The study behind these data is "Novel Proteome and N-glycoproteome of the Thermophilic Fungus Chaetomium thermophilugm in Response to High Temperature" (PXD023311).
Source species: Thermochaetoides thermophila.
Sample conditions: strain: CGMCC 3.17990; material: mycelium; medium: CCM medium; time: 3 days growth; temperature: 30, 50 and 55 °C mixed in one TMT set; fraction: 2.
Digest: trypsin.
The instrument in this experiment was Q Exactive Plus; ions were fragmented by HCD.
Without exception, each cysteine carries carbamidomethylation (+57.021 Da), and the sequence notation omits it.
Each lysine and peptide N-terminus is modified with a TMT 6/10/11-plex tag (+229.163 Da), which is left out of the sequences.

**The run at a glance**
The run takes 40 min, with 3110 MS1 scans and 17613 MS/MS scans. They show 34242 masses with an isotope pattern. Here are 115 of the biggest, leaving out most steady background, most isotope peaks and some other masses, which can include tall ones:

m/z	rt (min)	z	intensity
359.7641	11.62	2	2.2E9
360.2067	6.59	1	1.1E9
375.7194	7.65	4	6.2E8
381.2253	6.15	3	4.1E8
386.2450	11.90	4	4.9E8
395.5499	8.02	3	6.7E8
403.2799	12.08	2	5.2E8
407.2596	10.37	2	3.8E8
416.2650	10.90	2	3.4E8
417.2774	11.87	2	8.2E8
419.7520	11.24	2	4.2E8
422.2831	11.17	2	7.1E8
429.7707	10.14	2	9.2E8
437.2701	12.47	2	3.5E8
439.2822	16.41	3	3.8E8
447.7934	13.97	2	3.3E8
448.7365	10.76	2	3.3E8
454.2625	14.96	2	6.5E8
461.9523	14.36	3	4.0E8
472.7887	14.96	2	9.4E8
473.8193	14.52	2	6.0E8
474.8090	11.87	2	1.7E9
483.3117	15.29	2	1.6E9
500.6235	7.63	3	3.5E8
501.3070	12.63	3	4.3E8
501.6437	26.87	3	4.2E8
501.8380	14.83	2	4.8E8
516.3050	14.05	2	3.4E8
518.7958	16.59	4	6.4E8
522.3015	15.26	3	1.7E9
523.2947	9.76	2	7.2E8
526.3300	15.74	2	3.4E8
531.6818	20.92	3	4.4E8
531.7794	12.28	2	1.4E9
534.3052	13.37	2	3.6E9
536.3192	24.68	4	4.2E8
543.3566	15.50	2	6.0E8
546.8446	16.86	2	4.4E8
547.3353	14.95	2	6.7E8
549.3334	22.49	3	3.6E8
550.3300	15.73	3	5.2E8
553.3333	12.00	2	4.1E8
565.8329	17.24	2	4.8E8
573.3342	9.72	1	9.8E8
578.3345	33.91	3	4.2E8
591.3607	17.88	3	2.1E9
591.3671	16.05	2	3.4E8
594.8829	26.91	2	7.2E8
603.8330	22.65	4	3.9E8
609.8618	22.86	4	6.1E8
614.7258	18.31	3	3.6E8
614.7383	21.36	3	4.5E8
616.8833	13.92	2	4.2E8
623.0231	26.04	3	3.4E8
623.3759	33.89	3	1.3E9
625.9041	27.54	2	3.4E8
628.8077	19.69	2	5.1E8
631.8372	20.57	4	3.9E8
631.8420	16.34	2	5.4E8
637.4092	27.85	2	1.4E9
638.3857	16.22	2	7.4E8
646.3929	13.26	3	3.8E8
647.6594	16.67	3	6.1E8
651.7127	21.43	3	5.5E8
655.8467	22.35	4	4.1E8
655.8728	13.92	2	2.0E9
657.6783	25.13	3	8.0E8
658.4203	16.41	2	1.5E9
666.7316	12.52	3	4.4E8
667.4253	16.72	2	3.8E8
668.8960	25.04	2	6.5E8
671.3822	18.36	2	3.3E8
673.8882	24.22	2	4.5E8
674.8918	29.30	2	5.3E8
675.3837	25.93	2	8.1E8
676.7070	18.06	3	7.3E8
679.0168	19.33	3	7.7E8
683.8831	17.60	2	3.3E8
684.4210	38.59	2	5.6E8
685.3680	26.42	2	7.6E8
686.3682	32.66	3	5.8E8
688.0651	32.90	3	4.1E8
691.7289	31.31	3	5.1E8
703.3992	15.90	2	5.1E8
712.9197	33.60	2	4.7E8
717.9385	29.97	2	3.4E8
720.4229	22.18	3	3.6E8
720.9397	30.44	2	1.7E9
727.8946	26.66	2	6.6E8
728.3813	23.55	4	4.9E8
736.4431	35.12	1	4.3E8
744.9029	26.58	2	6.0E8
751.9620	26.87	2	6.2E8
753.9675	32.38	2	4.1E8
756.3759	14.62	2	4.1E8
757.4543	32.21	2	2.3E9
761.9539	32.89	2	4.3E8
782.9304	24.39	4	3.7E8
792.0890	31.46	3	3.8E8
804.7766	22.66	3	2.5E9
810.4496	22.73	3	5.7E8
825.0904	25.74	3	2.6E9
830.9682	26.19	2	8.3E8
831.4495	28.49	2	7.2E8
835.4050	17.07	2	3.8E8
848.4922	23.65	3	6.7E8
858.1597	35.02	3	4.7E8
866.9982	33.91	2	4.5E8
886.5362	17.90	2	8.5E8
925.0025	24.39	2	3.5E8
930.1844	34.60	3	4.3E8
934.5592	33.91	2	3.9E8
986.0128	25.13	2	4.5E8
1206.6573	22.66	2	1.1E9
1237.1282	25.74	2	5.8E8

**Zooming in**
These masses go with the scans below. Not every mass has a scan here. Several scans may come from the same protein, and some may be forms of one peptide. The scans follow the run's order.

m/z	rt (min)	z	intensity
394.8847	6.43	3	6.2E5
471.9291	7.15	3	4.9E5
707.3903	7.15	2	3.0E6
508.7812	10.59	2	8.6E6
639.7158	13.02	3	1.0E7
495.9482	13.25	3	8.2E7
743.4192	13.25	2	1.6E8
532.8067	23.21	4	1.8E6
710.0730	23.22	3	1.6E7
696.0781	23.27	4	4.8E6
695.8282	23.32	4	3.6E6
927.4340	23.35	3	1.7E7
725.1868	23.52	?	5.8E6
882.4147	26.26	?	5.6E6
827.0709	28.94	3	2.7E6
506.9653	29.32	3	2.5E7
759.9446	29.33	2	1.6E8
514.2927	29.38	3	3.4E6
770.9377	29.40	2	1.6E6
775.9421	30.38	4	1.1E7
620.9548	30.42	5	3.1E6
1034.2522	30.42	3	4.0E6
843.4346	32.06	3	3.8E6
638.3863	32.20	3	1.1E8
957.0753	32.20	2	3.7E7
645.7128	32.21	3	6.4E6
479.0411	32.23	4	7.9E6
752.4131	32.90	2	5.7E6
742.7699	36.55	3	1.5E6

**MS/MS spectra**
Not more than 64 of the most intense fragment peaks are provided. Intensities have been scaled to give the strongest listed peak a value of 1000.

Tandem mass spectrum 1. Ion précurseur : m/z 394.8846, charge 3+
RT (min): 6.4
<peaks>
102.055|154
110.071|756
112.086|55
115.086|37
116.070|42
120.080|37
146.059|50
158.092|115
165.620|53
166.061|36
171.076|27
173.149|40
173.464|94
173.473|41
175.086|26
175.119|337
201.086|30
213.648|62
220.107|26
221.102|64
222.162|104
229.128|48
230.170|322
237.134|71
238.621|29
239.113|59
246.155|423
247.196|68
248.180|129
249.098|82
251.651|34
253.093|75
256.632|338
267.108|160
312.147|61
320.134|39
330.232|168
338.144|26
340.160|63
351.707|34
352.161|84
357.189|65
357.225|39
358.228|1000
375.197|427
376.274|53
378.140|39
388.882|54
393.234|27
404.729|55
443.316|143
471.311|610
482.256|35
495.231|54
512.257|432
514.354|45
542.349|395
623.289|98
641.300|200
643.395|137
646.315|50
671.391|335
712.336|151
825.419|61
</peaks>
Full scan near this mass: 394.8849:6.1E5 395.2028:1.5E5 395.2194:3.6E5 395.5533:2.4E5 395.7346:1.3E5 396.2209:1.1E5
Leading candidate: QIAEHEAR (confident, 99%)
Source protein: Ribosome quality control complex subunit 2 (CTHT_0014010, G0S1L3, Chaetomium thermophilum)
Interpreted peaks:
- b1, 358.228
- imm. H, 110.071
- b2, 471.311
- y4, 512.257
- y3, 375.197
- y2, 246.155
- b3, 542.349
- y4 2+, 256.632
- y1, 175.119
- b4, 671.391
- intact tag, 230.170
- y5, 641.300
- a1, 330.232
- int EH, 267.108
- imm. E, 102.055
- y6, 712.336
- a2, 443.316
- a4, 643.395
- y1-NH3, 158.092
- y5-H2O, 623.289
- int EH-H2O, 249.098
- y3-H2O, 357.189
- y5-H2O 2+, 312.147
- y7, 825.419
- int EH-CO, 239.113
- b5 2+, 404.729
- imm. R-NH3, 112.086
- parent-H2O 3+, 388.882
- y4-NH3, 495.231
- y2-NH3, 229.128
- a3, 514.354
- int AEH-H2O, 320.134
- int AE, 201.086
- int AEH, 338.144

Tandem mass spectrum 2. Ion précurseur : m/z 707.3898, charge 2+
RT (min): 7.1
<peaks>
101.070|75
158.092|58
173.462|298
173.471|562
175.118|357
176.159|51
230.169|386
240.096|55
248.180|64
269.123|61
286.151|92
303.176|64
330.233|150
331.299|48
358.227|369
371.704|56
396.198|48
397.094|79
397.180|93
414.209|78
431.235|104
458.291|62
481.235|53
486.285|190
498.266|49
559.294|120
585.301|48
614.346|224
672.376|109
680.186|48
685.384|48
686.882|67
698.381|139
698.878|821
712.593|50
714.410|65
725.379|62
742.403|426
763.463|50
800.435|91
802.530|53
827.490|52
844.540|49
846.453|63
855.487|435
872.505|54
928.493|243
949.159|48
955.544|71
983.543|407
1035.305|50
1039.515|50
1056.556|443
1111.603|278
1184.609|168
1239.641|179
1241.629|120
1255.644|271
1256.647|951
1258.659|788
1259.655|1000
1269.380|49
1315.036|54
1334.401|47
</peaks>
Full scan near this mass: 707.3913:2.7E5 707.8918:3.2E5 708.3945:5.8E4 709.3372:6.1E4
Leading candidate: QQQQLQQQR (confident, 99%)
Source protein: Transcription initiation factor TFIID subunit 12 domain-containing protein (CTHT_0016500, G0S2A1, Chaetomium thermophilum)
Interpreted peaks:
- parent-NH3 2+, 698.878
- y8, 1056.556
- b5, 855.487
- b4, 742.403
- b6, 983.543
- intact tag, 230.169
- b1, 358.227
- y1, 175.118
- b7, 1111.603
- y7, 928.493
- b3, 614.346
- b2, 486.285
- a1, 330.233
- parent-H2O 2+, 698.381
- y4, 559.294
- y5, 672.376
- y3, 431.235
- y2-NH3, 286.151
- y6, 800.435
- y3-NH3, 414.209
- imm. Q, 101.070
- a6, 955.544
- a4, 714.410
- y2, 303.176
- b4-NH3, 725.379
- a2, 458.291
- y1-NH3, 158.092
- a5, 827.490
- int QQQL, 498.266

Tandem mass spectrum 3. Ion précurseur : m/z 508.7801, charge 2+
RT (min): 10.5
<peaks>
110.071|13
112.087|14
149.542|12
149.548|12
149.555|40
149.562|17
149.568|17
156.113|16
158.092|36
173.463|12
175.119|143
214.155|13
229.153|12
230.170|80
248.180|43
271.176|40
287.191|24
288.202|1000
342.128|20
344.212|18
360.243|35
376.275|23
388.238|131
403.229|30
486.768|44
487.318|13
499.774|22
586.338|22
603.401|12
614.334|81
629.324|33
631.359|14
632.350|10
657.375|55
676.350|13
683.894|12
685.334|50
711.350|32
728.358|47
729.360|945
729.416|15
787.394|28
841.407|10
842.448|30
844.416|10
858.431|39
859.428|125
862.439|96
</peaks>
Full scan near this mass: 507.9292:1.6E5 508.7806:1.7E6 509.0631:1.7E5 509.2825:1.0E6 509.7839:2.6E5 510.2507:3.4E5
Leading candidate: GTPEDLR (leaning, 75%); or another sequence or form (doubtful, 25%)
Source protein: Putative ADP-ribosylation factor-binding protein (CTHT_0017470, G0S2J7, Chaetomium thermophilum), if the peptide is right
Interpreted peaks:
- y2, 288.202
- b5, 729.360
- y1, 175.119
- b2, 388.238
- b4, 614.334
- intact tag, 230.170
- y2-NH3, 271.176
- y1-NH3, 158.092
- a2, 360.243
- y5, 629.324
- b5-H2O, 711.350
- b6, 842.448
- y3, 403.229
- b1, 287.191
- a4, 586.338
- parent-H2O 2+, 499.774
- int PED, 342.128
- imm. R-NH3, 112.087

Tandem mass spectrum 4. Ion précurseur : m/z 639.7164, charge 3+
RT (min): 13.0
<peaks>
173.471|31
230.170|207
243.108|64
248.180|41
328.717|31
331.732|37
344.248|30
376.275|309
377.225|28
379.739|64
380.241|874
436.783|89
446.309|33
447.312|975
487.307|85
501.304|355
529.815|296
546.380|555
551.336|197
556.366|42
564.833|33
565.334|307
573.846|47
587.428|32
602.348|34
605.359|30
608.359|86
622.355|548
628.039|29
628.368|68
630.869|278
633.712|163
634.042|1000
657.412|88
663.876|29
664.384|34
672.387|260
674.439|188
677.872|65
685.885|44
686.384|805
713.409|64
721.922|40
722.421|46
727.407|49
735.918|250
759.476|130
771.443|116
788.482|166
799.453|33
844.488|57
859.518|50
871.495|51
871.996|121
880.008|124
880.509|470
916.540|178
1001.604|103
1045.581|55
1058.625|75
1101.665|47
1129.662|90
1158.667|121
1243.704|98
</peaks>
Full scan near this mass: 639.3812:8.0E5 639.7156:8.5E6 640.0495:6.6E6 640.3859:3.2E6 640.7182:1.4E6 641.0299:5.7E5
Leading candidate: KGDIEGANQVAK (confident, 99%)
Source protein: Putative ADP-ribosylation factor-binding protein (CTHT_0017470, G0S2J7, Chaetomium thermophilum)
Interpreted peaks:
- parent-NH3 3+, 634.042
- y2, 447.312
- b3 2+, 380.241
- b9 2+, 686.384
- y3, 546.380
- b8 2+, 622.355
- b5 2+, 501.304
- y1, 376.275
- b7 2+, 565.334
- b6 2+, 529.815
- b10 2+, 735.918
- intact tag, 230.170
- y4, 674.439
- y7, 916.540
- y5, 788.482
- parent-H2O 3+, 633.712
- b3, 759.476
- y9, 1158.667
- b11 2+, 771.443
- b5, 1001.604
- b8, 1243.704
- b7, 1129.662
- b4 2+, 436.783
- y4-NH3, 657.412
- b6, 1058.625
- b9-NH3 2+, 677.872
- int NQ, 243.108
- y8, 1045.581
- y6, 859.518
- b10-NH3 2+, 727.407
- a7, 1101.665
- b1, 587.428

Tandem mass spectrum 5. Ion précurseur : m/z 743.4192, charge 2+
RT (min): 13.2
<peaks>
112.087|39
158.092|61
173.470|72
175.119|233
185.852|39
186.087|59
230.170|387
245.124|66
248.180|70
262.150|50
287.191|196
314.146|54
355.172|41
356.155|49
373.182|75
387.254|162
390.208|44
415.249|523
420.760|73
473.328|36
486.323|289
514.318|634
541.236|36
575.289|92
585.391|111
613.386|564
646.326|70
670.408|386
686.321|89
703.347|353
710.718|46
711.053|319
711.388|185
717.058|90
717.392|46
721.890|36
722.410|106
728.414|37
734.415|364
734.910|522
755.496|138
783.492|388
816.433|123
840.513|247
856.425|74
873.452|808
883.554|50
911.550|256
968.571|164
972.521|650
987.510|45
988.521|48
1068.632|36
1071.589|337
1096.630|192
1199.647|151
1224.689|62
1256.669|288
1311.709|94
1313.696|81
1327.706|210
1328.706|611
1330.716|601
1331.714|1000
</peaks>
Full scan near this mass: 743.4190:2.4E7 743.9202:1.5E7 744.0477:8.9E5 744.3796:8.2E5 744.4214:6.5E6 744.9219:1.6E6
Leading candidate: GQVVGLGAGQQSR (confident, 99%)
Source protein: Putative bifunctional purine biosynthesis protein (CTHT_0057880, G0SCN7, Chaetomium thermophilum)
Interpreted peaks:
- y9, 873.452
- y10, 972.521
- b3, 514.318
- b4, 613.386
- b2, 415.249
- parent-NH3 2+, 734.910
- b6, 783.492
- intact tag, 230.170
- b5, 670.408
- parent-H2O 2+, 734.415
- y7, 703.347
- y11, 1071.589
- a3, 486.323
- b8, 911.550
- b7, 840.513
- y1, 175.119
- b1, 287.191
- b10, 1096.630
- b9, 968.571
- a2, 387.254
- y12, 1199.647
- a6, 755.496
- y8, 816.433
- a4, 585.391
- b12, 1311.709
- y5, 575.289
- y7-NH3, 686.321
- y3-NH3, 373.182
- y9-NH3, 856.425
- y6, 646.326
- y2-NH3, 245.124
- b11, 1224.689
- y1-NH3, 158.092
- int GQ, 186.087
- int GQQ, 314.146
- a8, 883.554
- y2, 262.150
- y3, 390.208
- imm. R-NH3, 112.087
- a10, 1068.632

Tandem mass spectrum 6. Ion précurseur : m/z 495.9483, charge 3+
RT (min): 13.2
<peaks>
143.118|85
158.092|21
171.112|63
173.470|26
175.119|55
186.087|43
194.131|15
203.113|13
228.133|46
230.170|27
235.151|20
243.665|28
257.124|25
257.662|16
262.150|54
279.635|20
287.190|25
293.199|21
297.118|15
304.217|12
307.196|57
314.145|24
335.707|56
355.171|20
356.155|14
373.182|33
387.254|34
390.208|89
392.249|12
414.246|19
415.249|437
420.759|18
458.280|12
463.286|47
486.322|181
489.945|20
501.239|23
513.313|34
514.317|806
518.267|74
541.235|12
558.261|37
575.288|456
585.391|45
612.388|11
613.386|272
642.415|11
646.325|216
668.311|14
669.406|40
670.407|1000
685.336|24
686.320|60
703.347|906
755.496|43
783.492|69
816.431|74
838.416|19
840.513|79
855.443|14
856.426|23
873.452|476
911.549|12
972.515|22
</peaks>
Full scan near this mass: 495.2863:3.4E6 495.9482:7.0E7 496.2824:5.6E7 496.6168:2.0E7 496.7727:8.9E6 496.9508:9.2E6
The same neutral mass as scan 5, in a different charge state and at about the same time. The peaks in common include scan 5's y2, y3, y5, y6, y7, y8, y9 and y10.
Leading candidate: GQVVGLGAGQQSR (confident, 99%)
Source protein: Putative bifunctional purine biosynthesis protein (CTHT_0057880, G0SCN7, Chaetomium thermophilum)
Interpreted peaks:
- b5, 670.407
- y7, 703.347
- b3, 514.317
- y9, 873.452
- y5, 575.288
- b2, 415.249
- b4, 613.386
- y6, 646.325
- a3, 486.322
- y3, 390.208
- int GL-CO, 143.118
- b7, 840.513
- y4, 518.267
- y8, 816.431
- b6, 783.492
- int GL, 171.112
- y7-NH3, 686.320
- y1, 175.119
- y2, 262.150
- int QV, 228.133
- a4, 585.391
- int GQ, 186.087
- a6, 755.496
- y5-NH3, 558.261
- a2, 387.254
- y3-NH3, 373.182
- intact tag, 230.170
- b1, 287.190
- int QQ, 257.124
- int GQQ, 314.145
- y7-H2O, 685.336
- y9-NH3, 856.426
- y4-NH3, 501.239
- y10, 972.515
- y1-NH3, 158.092
- parent-H2O 3+, 489.945
- y5-NH3 2+, 279.635
- y9-H2O, 855.443
- b8, 911.549
- a5, 642.415

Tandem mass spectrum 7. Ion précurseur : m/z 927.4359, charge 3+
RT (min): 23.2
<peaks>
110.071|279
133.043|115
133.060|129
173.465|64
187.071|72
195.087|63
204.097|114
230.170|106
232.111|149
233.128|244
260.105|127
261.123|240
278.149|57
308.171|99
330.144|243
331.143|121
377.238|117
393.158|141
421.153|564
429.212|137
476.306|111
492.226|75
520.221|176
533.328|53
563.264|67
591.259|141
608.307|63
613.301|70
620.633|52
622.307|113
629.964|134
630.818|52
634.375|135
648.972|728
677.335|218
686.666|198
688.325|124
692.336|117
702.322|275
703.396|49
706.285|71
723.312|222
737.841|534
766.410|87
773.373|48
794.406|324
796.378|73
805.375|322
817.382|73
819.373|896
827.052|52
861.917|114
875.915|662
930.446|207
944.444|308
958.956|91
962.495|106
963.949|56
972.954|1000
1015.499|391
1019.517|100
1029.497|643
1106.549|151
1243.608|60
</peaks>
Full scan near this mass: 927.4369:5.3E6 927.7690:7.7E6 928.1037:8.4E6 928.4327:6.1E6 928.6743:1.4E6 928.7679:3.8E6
Leading candidate: FVGTCPAGSHCAYLHGIPYCVAN (confident, 99%)
Source protein: C3H1-type domain-containing protein (CTHT_0018490, G0S2U2, Chaetomium thermophilum)
Interpreted peaks:
- b16 2+, 972.954
- b13 2+, 819.373
- b14 2+, 875.915
- b17 2+, 1029.497
- int PYC, 421.153
- b12 2+, 737.841
- b5, 794.406
- b15 2+, 944.444
- imm. H, 110.071
- b11 2+, 702.322
- int PY-CO, 233.128
- int PY, 261.123
- y6, 723.312
- int PYCV, 520.221
- b9, 1106.549
- int CV-CO, 232.111
- int PYCVA, 591.259
- b4, 634.375
- y1, 133.060
- int CV, 260.105
- int CVA, 331.143
- b1, 377.238
- imm. C(cam), 133.043
- y2, 204.097
- b10 2+, 622.307
- b2, 476.306
- intact tag, 230.170
- b7, 962.495
- b8, 1019.517
- int LHG, 308.171
- a5, 766.410
- y2-NH3, 187.071
- y6-NH3, 706.285
- b10-H2O 2+, 613.301
- int HG, 195.087
- b10, 1243.608
- b16-H2O 2+, 963.949
- b3, 533.328

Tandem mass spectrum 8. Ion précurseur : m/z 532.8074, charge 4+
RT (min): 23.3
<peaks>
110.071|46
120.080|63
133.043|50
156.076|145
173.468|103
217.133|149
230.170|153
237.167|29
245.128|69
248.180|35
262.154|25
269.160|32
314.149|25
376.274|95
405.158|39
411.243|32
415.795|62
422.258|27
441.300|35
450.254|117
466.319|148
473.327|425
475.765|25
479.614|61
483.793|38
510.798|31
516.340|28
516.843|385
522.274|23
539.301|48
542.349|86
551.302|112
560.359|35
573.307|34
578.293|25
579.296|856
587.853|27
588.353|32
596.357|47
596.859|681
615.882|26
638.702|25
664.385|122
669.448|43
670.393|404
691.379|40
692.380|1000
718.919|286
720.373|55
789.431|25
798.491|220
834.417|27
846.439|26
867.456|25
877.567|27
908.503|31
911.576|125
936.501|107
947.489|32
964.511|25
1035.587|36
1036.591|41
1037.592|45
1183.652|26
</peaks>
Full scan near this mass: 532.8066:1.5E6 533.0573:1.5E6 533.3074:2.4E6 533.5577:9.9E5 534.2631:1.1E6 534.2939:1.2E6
Leading candidate: GYELPFCTTKPK (confident, 99%)
Source protein: C3H1-type domain-containing protein (CTHT_0018490, G0S2U2, Chaetomium thermophilum)
Interpreted peaks:
- b4, 692.380
- b3, 579.296
- y6 2+, 596.859
- y2, 473.327
- y7 2+, 670.393
- y5 2+, 516.843
- y8 2+, 718.919
- intact tag, 230.170
- int PF-CO, 217.133
- y4 2+, 466.319
- a4, 664.385
- b2, 450.254
- a3, 551.302
- b6, 936.501
- y1, 376.274
- int TTK-H2O, 542.349
- int PF, 245.128
- imm. F, 120.080
- y3 2+, 415.795
- y8 3+, 479.614
- imm. C(cam), 133.043
- int PFC, 405.158
- int TTK, 560.359
- y6-H2O 2+ isotope, 588.353
- a6, 908.503
- y2 2+, 237.167
- a2, 422.258
- y6-H2O 2+, 587.853
- b5, 789.431
- int PFCTTK, 964.511

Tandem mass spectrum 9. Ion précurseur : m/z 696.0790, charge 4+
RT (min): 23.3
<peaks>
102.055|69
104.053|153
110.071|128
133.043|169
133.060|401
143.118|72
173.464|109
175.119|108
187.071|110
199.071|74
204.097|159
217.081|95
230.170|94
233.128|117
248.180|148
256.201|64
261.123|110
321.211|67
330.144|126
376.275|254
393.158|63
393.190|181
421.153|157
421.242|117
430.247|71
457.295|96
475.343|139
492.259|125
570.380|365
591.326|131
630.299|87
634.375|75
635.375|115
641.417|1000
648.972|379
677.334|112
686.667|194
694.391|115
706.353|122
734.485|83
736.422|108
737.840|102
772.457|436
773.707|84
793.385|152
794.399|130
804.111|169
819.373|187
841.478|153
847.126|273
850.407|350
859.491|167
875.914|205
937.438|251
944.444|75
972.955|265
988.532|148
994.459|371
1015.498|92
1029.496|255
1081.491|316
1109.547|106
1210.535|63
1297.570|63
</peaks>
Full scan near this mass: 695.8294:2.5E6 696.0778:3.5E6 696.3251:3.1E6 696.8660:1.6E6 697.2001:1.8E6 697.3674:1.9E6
Leading candidate: FVGTCPAGSHCAYLHGIPYCVAN selected as M+1 (fairly confident, 90%)
Source protein: C3H1-type domain-containing protein (CTHT_0018490, G0S2U2, Chaetomium thermophilum)
Interpreted peaks:
- y1, 133.060
- b16 3+, 648.972
- b16 2+, 972.955
- b17 2+, 1029.496
- b14 2+, 875.914
- b17 3+, 686.667
- b13 2+, 819.373
- imm. C(cam), 133.043
- y2, 204.097
- int PYC, 421.153
- b5, 794.399
- imm. H, 110.071
- b4 isotope, 635.375
- y2-NH3, 187.071
- b12 2+, 737.840
- intact tag, 230.170
- b15 2+, 944.444
- b4, 634.375

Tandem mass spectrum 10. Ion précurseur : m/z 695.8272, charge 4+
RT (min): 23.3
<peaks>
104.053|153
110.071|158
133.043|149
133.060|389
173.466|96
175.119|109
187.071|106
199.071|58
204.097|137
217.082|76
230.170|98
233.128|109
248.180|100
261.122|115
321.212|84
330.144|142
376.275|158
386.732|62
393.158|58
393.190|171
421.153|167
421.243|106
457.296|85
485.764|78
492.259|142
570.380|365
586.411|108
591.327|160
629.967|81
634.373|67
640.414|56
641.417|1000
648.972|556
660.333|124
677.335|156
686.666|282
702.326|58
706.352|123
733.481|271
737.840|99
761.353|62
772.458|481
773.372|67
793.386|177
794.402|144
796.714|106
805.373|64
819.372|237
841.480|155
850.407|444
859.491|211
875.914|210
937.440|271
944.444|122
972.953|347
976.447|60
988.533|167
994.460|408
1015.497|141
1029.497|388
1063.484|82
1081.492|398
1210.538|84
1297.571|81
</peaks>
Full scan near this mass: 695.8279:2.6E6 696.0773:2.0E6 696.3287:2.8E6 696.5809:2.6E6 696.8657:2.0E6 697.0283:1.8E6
The same neutral mass as scan 7, in a different charge state and at about the same time. Recurring here: that scan's b12 2+, b13 2+, b14 2+, b15 2+, b16 2+, b17 2+, y1 and y2.
Leading candidate: FVGTCPAGSHCAYLHGIPYCVAN (confident, 99%)
Source protein: C3H1-type domain-containing protein (CTHT_0018490, G0S2U2, Chaetomium thermophilum)
Interpreted peaks:
- b16 3+, 648.972
- y1, 133.060
- b17 2+, 1029.497
- b16 2+, 972.953
- b17 3+, 686.666
- b13 2+, 819.372
- b14 2+, 875.914
- int PYC, 421.153
- imm. H, 110.071
- imm. C(cam), 133.043
- b5, 794.402
- y2, 204.097
- b15 2+, 944.444
- y2-NH3, 187.071
- b12 2+, 737.840
- intact tag, 230.170
- b15 3+, 629.967
- b19 3+, 773.372
- b4, 634.373
- b11 2+, 702.326

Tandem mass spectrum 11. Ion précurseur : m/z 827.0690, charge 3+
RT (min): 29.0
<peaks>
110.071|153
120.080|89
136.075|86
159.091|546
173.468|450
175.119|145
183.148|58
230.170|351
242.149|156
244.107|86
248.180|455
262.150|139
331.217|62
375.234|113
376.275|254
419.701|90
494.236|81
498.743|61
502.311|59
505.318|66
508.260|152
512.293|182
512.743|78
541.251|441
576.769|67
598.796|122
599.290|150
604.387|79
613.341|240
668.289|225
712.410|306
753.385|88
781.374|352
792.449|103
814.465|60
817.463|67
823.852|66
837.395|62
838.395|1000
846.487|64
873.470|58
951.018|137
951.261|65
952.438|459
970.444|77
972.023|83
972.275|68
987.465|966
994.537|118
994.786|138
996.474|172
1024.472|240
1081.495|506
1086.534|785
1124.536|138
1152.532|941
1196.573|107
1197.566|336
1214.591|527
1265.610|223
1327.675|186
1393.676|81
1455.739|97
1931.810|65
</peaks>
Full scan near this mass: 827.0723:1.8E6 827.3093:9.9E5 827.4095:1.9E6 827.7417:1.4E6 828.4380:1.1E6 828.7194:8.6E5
Leading candidate: YDCLGWGAIQVCDVTHISR (confident, 99%)
Source protein: C3H1-type domain-containing protein (CTHT_0018490, G0S2U2, Chaetomium thermophilum)
Interpreted peaks:
- b5, 838.395
- y8, 987.465
- b8, 1152.532
- y9, 1086.534
- imm. W, 159.091
- y10, 1214.591
- b7, 1081.495
- b4, 781.374
- intact tag, 230.170
- y10-NH3, 1197.566
- y6, 712.410
- y5, 613.341
- b6, 1024.472
- b3, 668.289
- b9, 1265.610
- y11, 1327.675
- y4, 512.293
- a6, 996.474
- int IQ, 242.149
- imm. H, 110.071
- b2, 508.260
- y10-NH3 2+, 599.290
- y1, 175.119
- y2, 262.150
- a8, 1124.536
- y10-H2O 2+, 598.796
- y3, 375.234
- y10-H2O, 1196.573
- y13, 1455.739
- imm. Y, 136.075
- int GW, 244.107
- y8 2+, 494.236
- b10, 1393.676
- y8-NH3, 970.444

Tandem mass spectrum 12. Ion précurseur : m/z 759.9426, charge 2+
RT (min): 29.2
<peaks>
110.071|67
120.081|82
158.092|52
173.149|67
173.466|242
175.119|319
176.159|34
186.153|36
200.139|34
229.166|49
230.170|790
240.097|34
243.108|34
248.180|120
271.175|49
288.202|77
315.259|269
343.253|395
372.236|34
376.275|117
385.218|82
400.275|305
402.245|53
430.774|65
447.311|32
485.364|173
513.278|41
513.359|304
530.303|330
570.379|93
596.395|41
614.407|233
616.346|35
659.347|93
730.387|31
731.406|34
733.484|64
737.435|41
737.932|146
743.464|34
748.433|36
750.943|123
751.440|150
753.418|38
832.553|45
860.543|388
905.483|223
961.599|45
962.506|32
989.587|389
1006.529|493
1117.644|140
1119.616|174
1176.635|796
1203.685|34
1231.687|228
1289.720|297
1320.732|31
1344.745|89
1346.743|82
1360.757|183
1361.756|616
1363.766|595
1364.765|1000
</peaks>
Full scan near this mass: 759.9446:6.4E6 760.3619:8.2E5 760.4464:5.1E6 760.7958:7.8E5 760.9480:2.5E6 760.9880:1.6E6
Leading candidate: LGITFVEQNIR (confident, 99%)
Source protein: Putative bifunctional purine biosynthesis protein (CTHT_0057880, G0SCN7, Chaetomium thermophilum)
Interpreted peaks:
- y10, 1176.635
- intact tag, 230.170
- y8, 1006.529
- b1, 343.253
- b7, 989.587
- b6, 860.543
- y4, 530.303
- y1, 175.119
- b2, 400.275
- b3, 513.359
- a1, 315.259
- b4, 614.407
- b9, 1231.687
- y7, 905.483
- y9, 1119.616
- a3, 485.364
- parent-H2O 2+ isotope, 751.440
- b8, 1117.644
- parent-H2O 2+, 750.943
- y5, 659.347
- imm. F, 120.081
- y3-NH3, 385.218
- y2, 288.202
- y3, 402.245
- y1-NH3, 158.092
- y2-NH3, 271.175
- a6, 832.553
- b4-H2O, 596.395
- y4-NH3, 513.278
- a9, 1203.685
- int QN, 243.108
- b5-H2O, 743.464

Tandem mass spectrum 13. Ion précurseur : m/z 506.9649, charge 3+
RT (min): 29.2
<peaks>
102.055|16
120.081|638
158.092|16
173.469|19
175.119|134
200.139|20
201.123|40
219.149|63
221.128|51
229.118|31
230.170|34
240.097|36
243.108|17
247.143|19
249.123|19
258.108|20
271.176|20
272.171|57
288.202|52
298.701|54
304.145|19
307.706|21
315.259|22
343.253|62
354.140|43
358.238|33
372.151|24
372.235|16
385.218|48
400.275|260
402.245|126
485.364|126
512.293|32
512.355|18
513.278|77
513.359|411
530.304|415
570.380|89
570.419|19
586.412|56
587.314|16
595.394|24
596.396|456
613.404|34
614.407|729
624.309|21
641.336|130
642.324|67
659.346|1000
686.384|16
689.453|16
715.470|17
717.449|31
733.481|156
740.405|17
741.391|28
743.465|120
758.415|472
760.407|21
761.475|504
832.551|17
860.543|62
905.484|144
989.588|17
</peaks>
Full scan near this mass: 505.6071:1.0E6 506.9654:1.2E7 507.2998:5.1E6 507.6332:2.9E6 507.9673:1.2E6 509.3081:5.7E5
Same neutral mass as scan 12, in a different charge state and at about the same time. The peaks in common include scan 12's b6, b7, y1, y2, y3, y4, y5 and y7.
Leading candidate: LGITFVEQNIR (confident, 99%)
Source protein: Putative bifunctional purine biosynthesis protein (CTHT_0057880, G0SCN7, Chaetomium thermophilum)
Interpreted peaks:
- y5, 659.346
- b4, 614.407
- imm. F, 120.081
- b5, 761.475
- y6, 758.415
- b4-H2O, 596.396
- y4, 530.304
- b3, 513.359
- b2, 400.275
- a5, 733.481
- y7, 905.484
- y1, 175.119
- y5-H2O, 641.336
- a3, 485.364
- y3, 402.245
- b5-H2O, 743.465
- y4-NH3, 513.278
- y5-NH3, 642.324
- int FV-CO, 219.149
- b6, 860.543
- b1, 343.253
- a4, 586.412
- y2, 288.202
- int TF-CO, 221.128
- y3-NH3, 385.218
- int EQN-H2O, 354.140
- int VE-CO, 201.123
- int EQ-H2O, 240.097
- intact tag, 230.170
- y4-H2O, 512.293
- int VE, 229.118
- y6-NH3, 741.391
- int EQN, 372.151
- a1, 315.259
- y2-NH3, 271.176
- int EQ, 258.108
- int FV, 247.143
- int TF, 249.123
- a6, 832.551
- y6-H2O, 740.405
- int QN, 243.108
- b7, 989.588
- y1-NH3, 158.092
- imm. E, 102.055

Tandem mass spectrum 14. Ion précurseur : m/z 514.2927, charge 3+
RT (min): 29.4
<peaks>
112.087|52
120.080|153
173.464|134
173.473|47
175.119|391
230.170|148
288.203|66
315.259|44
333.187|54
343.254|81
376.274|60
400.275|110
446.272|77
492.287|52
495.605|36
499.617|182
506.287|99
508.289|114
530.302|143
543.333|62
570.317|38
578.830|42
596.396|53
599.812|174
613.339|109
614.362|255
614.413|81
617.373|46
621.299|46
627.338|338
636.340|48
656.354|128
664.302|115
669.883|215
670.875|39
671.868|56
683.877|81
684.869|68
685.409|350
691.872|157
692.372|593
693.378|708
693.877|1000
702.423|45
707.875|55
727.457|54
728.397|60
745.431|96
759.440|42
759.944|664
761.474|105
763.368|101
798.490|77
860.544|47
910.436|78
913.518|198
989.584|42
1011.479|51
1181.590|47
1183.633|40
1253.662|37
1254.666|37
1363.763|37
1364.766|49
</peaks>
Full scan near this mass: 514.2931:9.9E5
Against scan 13, this peptide measures about 21.98 Da heavier. The peaks in common include scan 13's b1, b2, b5, b6, y1, y2 and y4.
Leading candidate: LGITFVEQNIR with a sodium ion in place of a proton (+21.982 Da) (unlocalised) (fairly confident, 90%)
Source protein: Putative bifunctional purine biosynthesis protein (CTHT_0057880, G0SCN7, Chaetomium thermophilum)
Interpreted peaks:
- y1, 175.119
- y10 2+, 599.812
- imm. F, 120.080
- intact tag, 230.170
- y4, 530.302
- y5-NH3, 664.302
- parent-H2O 3+, 508.289
- b2, 400.275
- b5, 761.474
- y6-NH3, 763.368
- b1, 343.254
- y7-NH3, 910.436
- y2, 288.203
- b4-H2O, 596.396
- imm. R-NH3, 112.087
- y8-NH3, 1011.479
- b6, 860.544
- y10-NH3, 1181.590
- a1, 315.259
- b9 isotope, 1254.666
- b9, 1253.662

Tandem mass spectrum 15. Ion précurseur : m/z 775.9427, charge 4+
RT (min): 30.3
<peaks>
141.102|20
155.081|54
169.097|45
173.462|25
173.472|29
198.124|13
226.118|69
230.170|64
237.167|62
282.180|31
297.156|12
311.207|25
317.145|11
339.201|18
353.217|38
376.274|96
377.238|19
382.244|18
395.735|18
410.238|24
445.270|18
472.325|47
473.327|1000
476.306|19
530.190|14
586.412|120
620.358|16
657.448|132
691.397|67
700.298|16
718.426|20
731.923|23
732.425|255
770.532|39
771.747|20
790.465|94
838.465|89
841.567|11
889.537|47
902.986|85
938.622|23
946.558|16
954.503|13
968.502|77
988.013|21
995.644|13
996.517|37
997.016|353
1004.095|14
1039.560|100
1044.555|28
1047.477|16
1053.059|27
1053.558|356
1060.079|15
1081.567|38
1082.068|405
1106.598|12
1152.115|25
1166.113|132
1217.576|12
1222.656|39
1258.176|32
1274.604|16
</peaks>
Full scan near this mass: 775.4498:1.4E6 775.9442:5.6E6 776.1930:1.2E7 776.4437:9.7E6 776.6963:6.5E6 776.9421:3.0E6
Leading candidate: FVGSAVVGCKPDEMGIGPALAIPK (confident, 99%)
Source protein: acetyl-CoA C-acyltransferase (CTHT_0045020, G0S994, Chaetomium thermophilum)
Interpreted peaks:
- y2, 473.327
- b17 2+, 1082.068
- b16 2+, 1053.558
- b15 2+, 997.016
- b10 2+, 732.425
- y4, 657.448
- b19 2+, 1166.113
- y3, 586.412
- y1, 376.274
- b6, 790.465
- b12 2+, 838.465
- b13 2+, 902.986
- b14 2+, 968.502
- int GPA, 226.118
- b5, 691.397
- intact tag, 230.170
- y2 2+, 237.167
- int GP, 155.081
- b7, 889.537
- int PA, 169.097
- y5, 770.532
- b20 2+, 1222.656
- int PALA, 353.217
- b21 2+, 1258.176
- int PAL, 282.180
- b16-H2O 2+, 1044.555
- y7, 938.622
- b15-H2O 2+, 988.013
- int PA-CO, 141.102
- b2, 476.306
- b1, 377.238
- int IGPA, 339.201
- b4, 620.358
- b8, 946.558
- int PDEMG, 530.190
- y8, 995.644
- y6, 841.567

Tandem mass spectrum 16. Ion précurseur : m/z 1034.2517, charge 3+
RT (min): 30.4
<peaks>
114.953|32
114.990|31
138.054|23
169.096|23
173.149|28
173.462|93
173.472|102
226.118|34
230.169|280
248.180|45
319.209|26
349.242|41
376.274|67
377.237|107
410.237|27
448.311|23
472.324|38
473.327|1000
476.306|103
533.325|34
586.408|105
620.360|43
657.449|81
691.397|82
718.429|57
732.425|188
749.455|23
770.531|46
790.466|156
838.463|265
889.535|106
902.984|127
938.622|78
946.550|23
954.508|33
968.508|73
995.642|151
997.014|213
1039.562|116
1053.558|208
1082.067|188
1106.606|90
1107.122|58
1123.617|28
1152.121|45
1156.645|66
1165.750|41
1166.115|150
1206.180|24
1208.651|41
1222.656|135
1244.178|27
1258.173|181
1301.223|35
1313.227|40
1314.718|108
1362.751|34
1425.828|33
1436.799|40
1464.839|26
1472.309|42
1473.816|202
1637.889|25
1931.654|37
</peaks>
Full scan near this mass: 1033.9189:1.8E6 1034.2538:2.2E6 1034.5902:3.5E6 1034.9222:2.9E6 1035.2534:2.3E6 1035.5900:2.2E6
Same neutral mass as scan 15, at another charge and at about the same time. Recurring here: scan 15's b21 2+, y1, y2, y3, y4, y5, y7 and y8.
Leading candidate: FVGSAVVGCKPDEMGIGPALAIPK (confident, 99%)
Source protein: acetyl-CoA C-acyltransferase (CTHT_0045020, G0S994, Chaetomium thermophilum)
Interpreted peaks:
- y2, 473.327
- intact tag, 230.169
- b12 2+, 838.463
- b15 2+, 997.014
- b16 2+, 1053.558
- b17 2+, 1082.067
- b10 2+, 732.425
- b21 2+, 1258.173
- b6, 790.466
- y8, 995.642
- b19 2+, 1166.115
- b20 2+, 1222.656
- b13 2+, 902.984
- b22 2+, 1314.718
- b1, 377.237
- b7, 889.535
- y3, 586.408
- b2, 476.306
- b5, 691.397
- y4, 657.449
- y7, 938.622
- b14 2+, 968.508
- y1, 376.274
- y5, 770.531
- b4, 620.360
- y10, 1165.750
- a1, 349.242
- y22 2+, 1313.227
- y23 2+, 1362.751
- b3, 533.325
- int GPA, 226.118
- y12, 1425.828
- b8, 946.550
- a2, 448.311
- int PA, 169.096

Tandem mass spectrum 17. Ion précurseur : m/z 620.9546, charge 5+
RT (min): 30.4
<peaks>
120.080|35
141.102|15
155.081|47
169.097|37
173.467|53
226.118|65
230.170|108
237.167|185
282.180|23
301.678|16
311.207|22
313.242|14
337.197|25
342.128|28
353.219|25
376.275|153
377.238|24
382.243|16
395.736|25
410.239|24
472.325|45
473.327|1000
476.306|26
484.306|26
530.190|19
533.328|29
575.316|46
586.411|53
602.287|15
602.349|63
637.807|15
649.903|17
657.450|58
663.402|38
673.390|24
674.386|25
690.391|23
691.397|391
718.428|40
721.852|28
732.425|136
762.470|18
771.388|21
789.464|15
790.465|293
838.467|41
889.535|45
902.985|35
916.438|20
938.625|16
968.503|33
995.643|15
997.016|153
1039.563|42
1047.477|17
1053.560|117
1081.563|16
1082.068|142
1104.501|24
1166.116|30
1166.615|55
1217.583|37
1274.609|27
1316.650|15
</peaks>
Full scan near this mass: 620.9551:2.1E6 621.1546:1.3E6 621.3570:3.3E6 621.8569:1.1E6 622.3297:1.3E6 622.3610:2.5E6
The same neutral mass as scan 16, in a different charge state and at about the same time. The peaks in common include scan 16's b17 2+, b19 2+, y1, y2, y3, y4, y7 and y8.
Leading candidate: FVGSAVVGCKPDEMGIGPALAIPK (confident, 99%)
Source protein: acetyl-CoA C-acyltransferase (CTHT_0045020, G0S994, Chaetomium thermophilum)
Interpreted peaks:
- y2, 473.327
- b5, 691.397
- b6, 790.465
- y2 2+, 237.167
- y1, 376.275
- b15 2+, 997.016
- b17 2+, 1082.068
- b10 2+, 732.425
- b16 2+, 1053.560
- intact tag, 230.170
- int GPA, 226.118
- b4-H2O, 602.349
- y4, 657.450
- b19 2+ isotope, 1166.615
- y3, 586.411
- int GP, 155.081
- int GCK, 575.316
- b7, 889.535
- b12 2+, 838.467
- a5, 663.402
- int PA, 169.097
- imm. F, 120.080
- b13 2+, 902.985
- b14 2+, 968.503
- b19 2+, 1166.116
- b3, 533.328
- int PDE, 342.128
- b2, 476.306
- int PALA, 353.219
- int VGCK, 674.386
- b5-H2O, 673.390
- b1, 377.238
- int PAL, 282.180
- int PDEMG, 530.190
- a6, 762.470
- y7, 938.625
- int PA-CO, 141.102
- y8, 995.643

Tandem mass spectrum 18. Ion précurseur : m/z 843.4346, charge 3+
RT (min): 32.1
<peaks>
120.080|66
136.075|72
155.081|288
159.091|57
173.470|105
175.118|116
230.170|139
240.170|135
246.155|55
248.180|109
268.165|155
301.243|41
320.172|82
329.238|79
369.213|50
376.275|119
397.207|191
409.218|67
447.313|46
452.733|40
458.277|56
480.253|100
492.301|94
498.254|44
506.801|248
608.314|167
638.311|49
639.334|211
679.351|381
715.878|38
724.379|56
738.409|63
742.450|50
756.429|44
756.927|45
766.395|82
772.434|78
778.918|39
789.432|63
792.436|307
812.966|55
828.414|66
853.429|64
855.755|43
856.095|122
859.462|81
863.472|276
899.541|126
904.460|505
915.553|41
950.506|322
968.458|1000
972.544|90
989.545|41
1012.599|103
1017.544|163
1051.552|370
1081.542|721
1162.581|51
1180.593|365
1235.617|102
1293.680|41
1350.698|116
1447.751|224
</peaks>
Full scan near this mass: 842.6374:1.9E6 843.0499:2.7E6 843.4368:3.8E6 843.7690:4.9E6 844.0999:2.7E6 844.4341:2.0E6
Leading candidate: VYM[+15.9949]VDDIPGIETSALAQAYAR (confident, 99%)
Source protein: Putative bifunctional purine biosynthesis protein (CTHT_0057880, G0SCN7, Chaetomium thermophilum)
Interpreted peaks:
- b6, 968.458
- b7, 1081.542
- b6-CH4SO, 904.460
- y6, 679.351
- y10, 1051.552
- y11, 1180.593
- y9, 950.506
- y7, 792.436
- int PG, 155.081
- y8, 863.472
- y14, 1447.751
- b3, 639.334
- int PGIE, 397.207
- y5, 608.314
- b7-CH4SO, 1017.544
- int IPG, 268.165
- intact tag, 230.170
- y1, 175.118
- y13, 1350.698
- b9, 1235.617
- y4, 480.253
- b2, 492.301
- b1, 329.238
- imm. Y, 136.075
- y3, 409.218
- b5, 853.429
- b4, 738.409
- b5-CH4SO, 789.432
- y14 2+, 724.379
- y2, 246.155
- y11-H2O, 1162.581
- int PGIET, 498.254
- a1, 301.243
- y12, 1293.680

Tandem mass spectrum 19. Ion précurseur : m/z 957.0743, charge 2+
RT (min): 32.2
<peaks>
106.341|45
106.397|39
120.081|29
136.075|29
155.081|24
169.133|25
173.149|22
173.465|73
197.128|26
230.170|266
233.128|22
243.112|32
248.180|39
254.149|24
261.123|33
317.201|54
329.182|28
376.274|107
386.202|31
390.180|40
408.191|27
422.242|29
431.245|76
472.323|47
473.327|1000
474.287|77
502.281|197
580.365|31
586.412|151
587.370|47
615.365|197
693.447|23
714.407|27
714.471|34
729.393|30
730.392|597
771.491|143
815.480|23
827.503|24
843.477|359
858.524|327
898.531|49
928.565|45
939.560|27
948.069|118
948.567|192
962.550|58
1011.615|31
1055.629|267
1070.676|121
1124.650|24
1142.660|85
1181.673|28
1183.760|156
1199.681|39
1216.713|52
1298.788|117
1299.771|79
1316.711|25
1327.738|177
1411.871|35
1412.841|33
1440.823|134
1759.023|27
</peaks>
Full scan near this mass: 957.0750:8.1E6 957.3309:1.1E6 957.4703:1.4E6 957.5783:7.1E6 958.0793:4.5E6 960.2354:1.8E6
Leading candidate: SNAIDLLVSGQLPK (confident, 99%)
Source protein: Putative bifunctional purine biosynthesis protein (CTHT_0057880, G0SCN7, Chaetomium thermophilum)
Interpreted peaks:
- y2, 473.327
- b5, 730.392
- b6, 843.477
- y6, 858.524
- b8, 1055.629
- intact tag, 230.170
- b4, 615.365
- b3, 502.281
- parent-NH3 2+, 948.567
- b11, 1327.738
- y9, 1183.760
- y3, 586.412
- y5, 771.491
- b12, 1440.823
- y8, 1070.676
- parent-H2O 2+, 948.069
- y10, 1298.788
- y1, 376.274
- b9, 1142.660
- a3, 474.287
- b2, 431.245
- b1, 317.201
- a4, 587.370
- b10, 1199.681
- y11, 1411.871
- y4, 714.471
- int SGQL, 386.202
- b10-H2O, 1181.673
- b9-H2O, 1124.650
- a6, 815.480

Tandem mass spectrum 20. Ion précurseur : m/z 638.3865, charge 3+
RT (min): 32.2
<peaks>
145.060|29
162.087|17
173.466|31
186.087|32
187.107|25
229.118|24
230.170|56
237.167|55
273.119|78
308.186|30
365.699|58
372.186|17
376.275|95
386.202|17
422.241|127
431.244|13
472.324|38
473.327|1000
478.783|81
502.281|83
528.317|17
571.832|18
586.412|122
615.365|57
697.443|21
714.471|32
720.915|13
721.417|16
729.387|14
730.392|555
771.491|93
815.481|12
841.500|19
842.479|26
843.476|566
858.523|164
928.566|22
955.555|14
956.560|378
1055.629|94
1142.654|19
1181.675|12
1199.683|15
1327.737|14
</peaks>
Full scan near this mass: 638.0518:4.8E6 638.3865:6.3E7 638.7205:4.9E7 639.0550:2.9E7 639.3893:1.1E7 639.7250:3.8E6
The same neutral mass as scan 19, in a different charge state and at about the same time. Shared peaks include that scan's b10, b11, y1, y2, y3, y4, y5 and y6.
Leading candidate: SNAIDLLVSGQLPK (confident, 99%)
Source protein: Putative bifunctional purine biosynthesis protein (CTHT_0057880, G0SCN7, Chaetomium thermophilum)
Interpreted peaks:
- y2, 473.327
- b6, 843.476
- b5, 730.392
- b7, 956.560
- y6, 858.523
- y3, 586.412
- y1, 376.275
- b8, 1055.629
- y5, 771.491
- b3, 502.281
- int SGQ, 273.119
- b4, 615.365
- intact tag, 230.170
- y2 2+, 237.167
- y4, 714.471
- int NA, 186.087
- int SG, 145.060
- int VS, 187.107
- int ID, 229.118
- a7, 928.566
- y4-NH3, 697.443
- b9, 1142.654
- y6-NH3, 841.500
- int VSGQ, 372.186
- int SGQL, 386.202
- b10, 1199.683
- b11, 1327.737
- b2, 431.244
- a6, 815.481
- b10-H2O, 1181.675

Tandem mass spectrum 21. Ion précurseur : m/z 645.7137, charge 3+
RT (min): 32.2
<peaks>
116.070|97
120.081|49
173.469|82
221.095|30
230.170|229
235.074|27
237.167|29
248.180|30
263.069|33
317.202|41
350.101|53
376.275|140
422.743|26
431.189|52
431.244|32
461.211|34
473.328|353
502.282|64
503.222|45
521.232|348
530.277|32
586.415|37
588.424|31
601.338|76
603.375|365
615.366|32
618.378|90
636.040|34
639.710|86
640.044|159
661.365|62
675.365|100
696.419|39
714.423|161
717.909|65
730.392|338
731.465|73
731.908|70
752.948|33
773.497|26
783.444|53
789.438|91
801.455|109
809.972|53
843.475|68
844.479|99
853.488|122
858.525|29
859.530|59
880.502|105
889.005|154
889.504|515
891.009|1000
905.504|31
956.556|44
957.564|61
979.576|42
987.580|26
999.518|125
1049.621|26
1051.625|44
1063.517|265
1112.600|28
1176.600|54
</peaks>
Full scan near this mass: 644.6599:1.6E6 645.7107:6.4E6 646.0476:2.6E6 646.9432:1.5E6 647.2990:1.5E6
Leading candidate: none found

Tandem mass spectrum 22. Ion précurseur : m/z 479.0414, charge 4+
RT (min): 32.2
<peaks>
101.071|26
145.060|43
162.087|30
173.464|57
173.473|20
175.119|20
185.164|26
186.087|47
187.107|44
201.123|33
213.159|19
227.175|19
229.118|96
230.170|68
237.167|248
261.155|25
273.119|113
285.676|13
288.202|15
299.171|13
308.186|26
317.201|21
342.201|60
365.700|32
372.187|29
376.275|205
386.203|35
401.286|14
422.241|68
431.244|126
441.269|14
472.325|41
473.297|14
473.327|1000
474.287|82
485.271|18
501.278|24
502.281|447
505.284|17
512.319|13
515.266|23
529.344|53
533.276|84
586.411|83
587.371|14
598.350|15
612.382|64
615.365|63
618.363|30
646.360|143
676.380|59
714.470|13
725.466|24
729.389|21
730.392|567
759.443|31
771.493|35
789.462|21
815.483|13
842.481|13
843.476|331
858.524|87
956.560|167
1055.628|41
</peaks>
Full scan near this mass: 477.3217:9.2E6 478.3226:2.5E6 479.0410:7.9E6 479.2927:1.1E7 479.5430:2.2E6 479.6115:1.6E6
The same neutral mass as scan 20, in a different charge state and at about the same time. Recurring here: that scan's b8, y1, y2, y2 2+, y3, y4, y5 and y6.
Leading candidate: SNAIDLLVSGQLPK (confident, 99%)
Source protein: Putative bifunctional purine biosynthesis protein (CTHT_0057880, G0SCN7, Chaetomium thermophilum)
Interpreted peaks:
- y2, 473.327
- b5, 730.392
- b3, 502.281
- b6, 843.476
- y2 2+, 237.167
- y1, 376.275
- b7, 956.560
- b2, 431.244
- int SGQ, 273.119
- int ID, 229.118
- y6, 858.524
- y3, 586.411
- a3, 474.287
- intact tag, 230.170
- b4, 615.365
- int IDL, 342.201
- int NA, 186.087
- int VS, 187.107
- int SG, 145.060
- b8, 1055.628
- y5, 771.493
- int SGQL, 386.203
- int ID-CO, 201.123
- int VSGQ, 372.187
- int LV-CO, 185.164
- imm. Q, 101.071
- b1, 317.201
- int LL, 227.175
- int LV, 213.159
- a4, 587.371
- int DLLV, 441.269
- a6, 815.483
- int NAI, 299.171
- y4, 714.470

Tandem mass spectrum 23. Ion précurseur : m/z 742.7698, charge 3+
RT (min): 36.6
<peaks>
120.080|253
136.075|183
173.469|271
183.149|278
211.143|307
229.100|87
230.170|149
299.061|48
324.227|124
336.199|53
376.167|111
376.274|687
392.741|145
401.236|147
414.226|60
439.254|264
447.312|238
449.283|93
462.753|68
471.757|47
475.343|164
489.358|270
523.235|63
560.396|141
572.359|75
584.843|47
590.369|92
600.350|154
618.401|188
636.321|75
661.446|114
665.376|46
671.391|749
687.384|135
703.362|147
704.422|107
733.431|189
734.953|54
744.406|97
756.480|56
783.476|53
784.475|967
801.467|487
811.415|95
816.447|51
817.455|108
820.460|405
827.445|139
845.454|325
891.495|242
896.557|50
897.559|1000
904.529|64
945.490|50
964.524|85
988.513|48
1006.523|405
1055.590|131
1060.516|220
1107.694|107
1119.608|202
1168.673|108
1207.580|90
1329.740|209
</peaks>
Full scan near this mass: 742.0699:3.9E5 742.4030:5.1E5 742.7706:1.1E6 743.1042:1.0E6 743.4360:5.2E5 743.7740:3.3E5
Leading candidate: GALEAILPLLDASDELK (confident, 99%)
Source protein: P-type Na(+) transporter (CTHT_0020970, G0S3G6, Chaetomium thermophilum)
Interpreted peaks:
- b7, 897.559
- b6, 784.475
- b5, 671.391
- y1, 376.274
- y7, 1006.523
- y5, 820.460
- int LP, 211.143
- int LP-CO, 183.149
- y2, 489.358
- int PLLD, 439.254
- y6, 891.495
- y10, 1329.740
- y8, 1119.608
- y4, 733.431
- y3, 618.401
- b4, 600.350
- intact tag, 230.170
- int ILP, 324.227
- b9, 1107.694
- a4, 572.359
- a6, 756.480
- y7-H2O, 988.513
- y10 2+, 665.376

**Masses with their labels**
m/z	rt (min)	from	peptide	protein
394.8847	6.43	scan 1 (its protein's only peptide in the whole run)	QIAEHEAR	Ribosome quality control complex subunit 2 (G0S1L3) (rests on one peptide)
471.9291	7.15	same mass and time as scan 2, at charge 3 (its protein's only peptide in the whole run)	QQQQLQQQR	Transcription initiation factor TFIID subunit 12 domain-containing protein (G0S2A1) (rests on one peptide)
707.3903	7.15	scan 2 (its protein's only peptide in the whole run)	QQQQLQQQR	Transcription initiation factor TFIID subunit 12 domain-containing protein (G0S2A1) (rests on one peptide)
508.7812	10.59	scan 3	GTPEDLR (uncertain)	Putative ADP-ribosylation factor-binding protein (G0S2J7), if the peptide is right
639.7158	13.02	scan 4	KGDIEGANQVAK	Putative ADP-ribosylation factor-binding protein (G0S2J7)
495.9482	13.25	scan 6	GQVVGLGAGQQSR	Putative bifunctional purine biosynthesis protein (G0SCN7)
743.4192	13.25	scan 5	GQVVGLGAGQQSR	Putative bifunctional purine biosynthesis protein (G0SCN7)
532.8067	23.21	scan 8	GYELPFCTTKPK	C3H1-type domain-containing protein (G0S2U2)
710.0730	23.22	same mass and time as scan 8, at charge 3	GYELPFCTTKPK	C3H1-type domain-containing protein (G0S2U2)
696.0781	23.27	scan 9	FVGTCPAGSHCAYLHGIPYCVAN selected as M+1	C3H1-type domain-containing protein (G0S2U2)
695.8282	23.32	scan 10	FVGTCPAGSHCAYLHGIPYCVAN	C3H1-type domain-containing protein (G0S2U2)
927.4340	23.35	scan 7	FVGTCPAGSHCAYLHGIPYCVAN	C3H1-type domain-containing protein (G0S2U2)
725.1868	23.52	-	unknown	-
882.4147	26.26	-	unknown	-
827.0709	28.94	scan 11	YDCLGWGAIQVCDVTHISR	C3H1-type domain-containing protein (G0S2U2)
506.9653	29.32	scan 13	LGITFVEQNIR	Putative bifunctional purine biosynthesis protein (G0SCN7)
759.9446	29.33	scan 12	LGITFVEQNIR	Putative bifunctional purine biosynthesis protein (G0SCN7)
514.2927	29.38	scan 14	LGITFVEQNIR + a sodium ion in place of a proton (+21.982 Da) (site open)	Putative bifunctional purine biosynthesis protein (G0SCN7)
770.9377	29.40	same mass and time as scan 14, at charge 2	LGITFVEQNIR + a sodium ion in place of a proton (+21.982 Da) (site open)	Putative bifunctional purine biosynthesis protein (G0SCN7)
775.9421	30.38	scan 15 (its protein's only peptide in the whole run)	FVGSAVVGCKPDEMGIGPALAIPK	acetyl-CoA C-acyltransferase (G0S994) (rests on one peptide)
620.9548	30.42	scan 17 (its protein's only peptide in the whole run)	FVGSAVVGCKPDEMGIGPALAIPK	acetyl-CoA C-acyltransferase (G0S994) (rests on one peptide)
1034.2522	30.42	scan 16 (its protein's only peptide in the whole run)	FVGSAVVGCKPDEMGIGPALAIPK	acetyl-CoA C-acyltransferase (G0S994) (rests on one peptide)
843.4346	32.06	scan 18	VYM[+15.9949]VDDIPGIETSALAQAYAR	Putative bifunctional purine biosynthesis protein (G0SCN7)
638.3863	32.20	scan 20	SNAIDLLVSGQLPK	Putative bifunctional purine biosynthesis protein (G0SCN7)
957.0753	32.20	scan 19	SNAIDLLVSGQLPK	Putative bifunctional purine biosynthesis protein (G0SCN7)
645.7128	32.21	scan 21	unknown	-
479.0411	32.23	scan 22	SNAIDLLVSGQLPK	Putative bifunctional purine biosynthesis protein (G0SCN7)
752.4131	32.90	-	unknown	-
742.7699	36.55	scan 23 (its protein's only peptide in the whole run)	GALEAILPLLDASDELK	P-type Na(+) transporter (G0S3G6) (rests on one peptide)

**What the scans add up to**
- Scans 5, 6, 12, 13, 14, 18, 19, 20 and 22: 4 peptides of Putative bifunctional purine biosynthesis protein (CTHT_0057880, G0SCN7, Chaetomium thermophilum). These scans cover residues 284-304, 439-451, 488-501 and 579-589 of its 593 residues.
- Scans 7, 8, 9, 10 and 11: 3 peptides of C3H1-type domain-containing protein (CTHT_0018490, G0S2U2, Chaetomium thermophilum). These scans cover residues 79-90 and 121-162 of its 162 residues.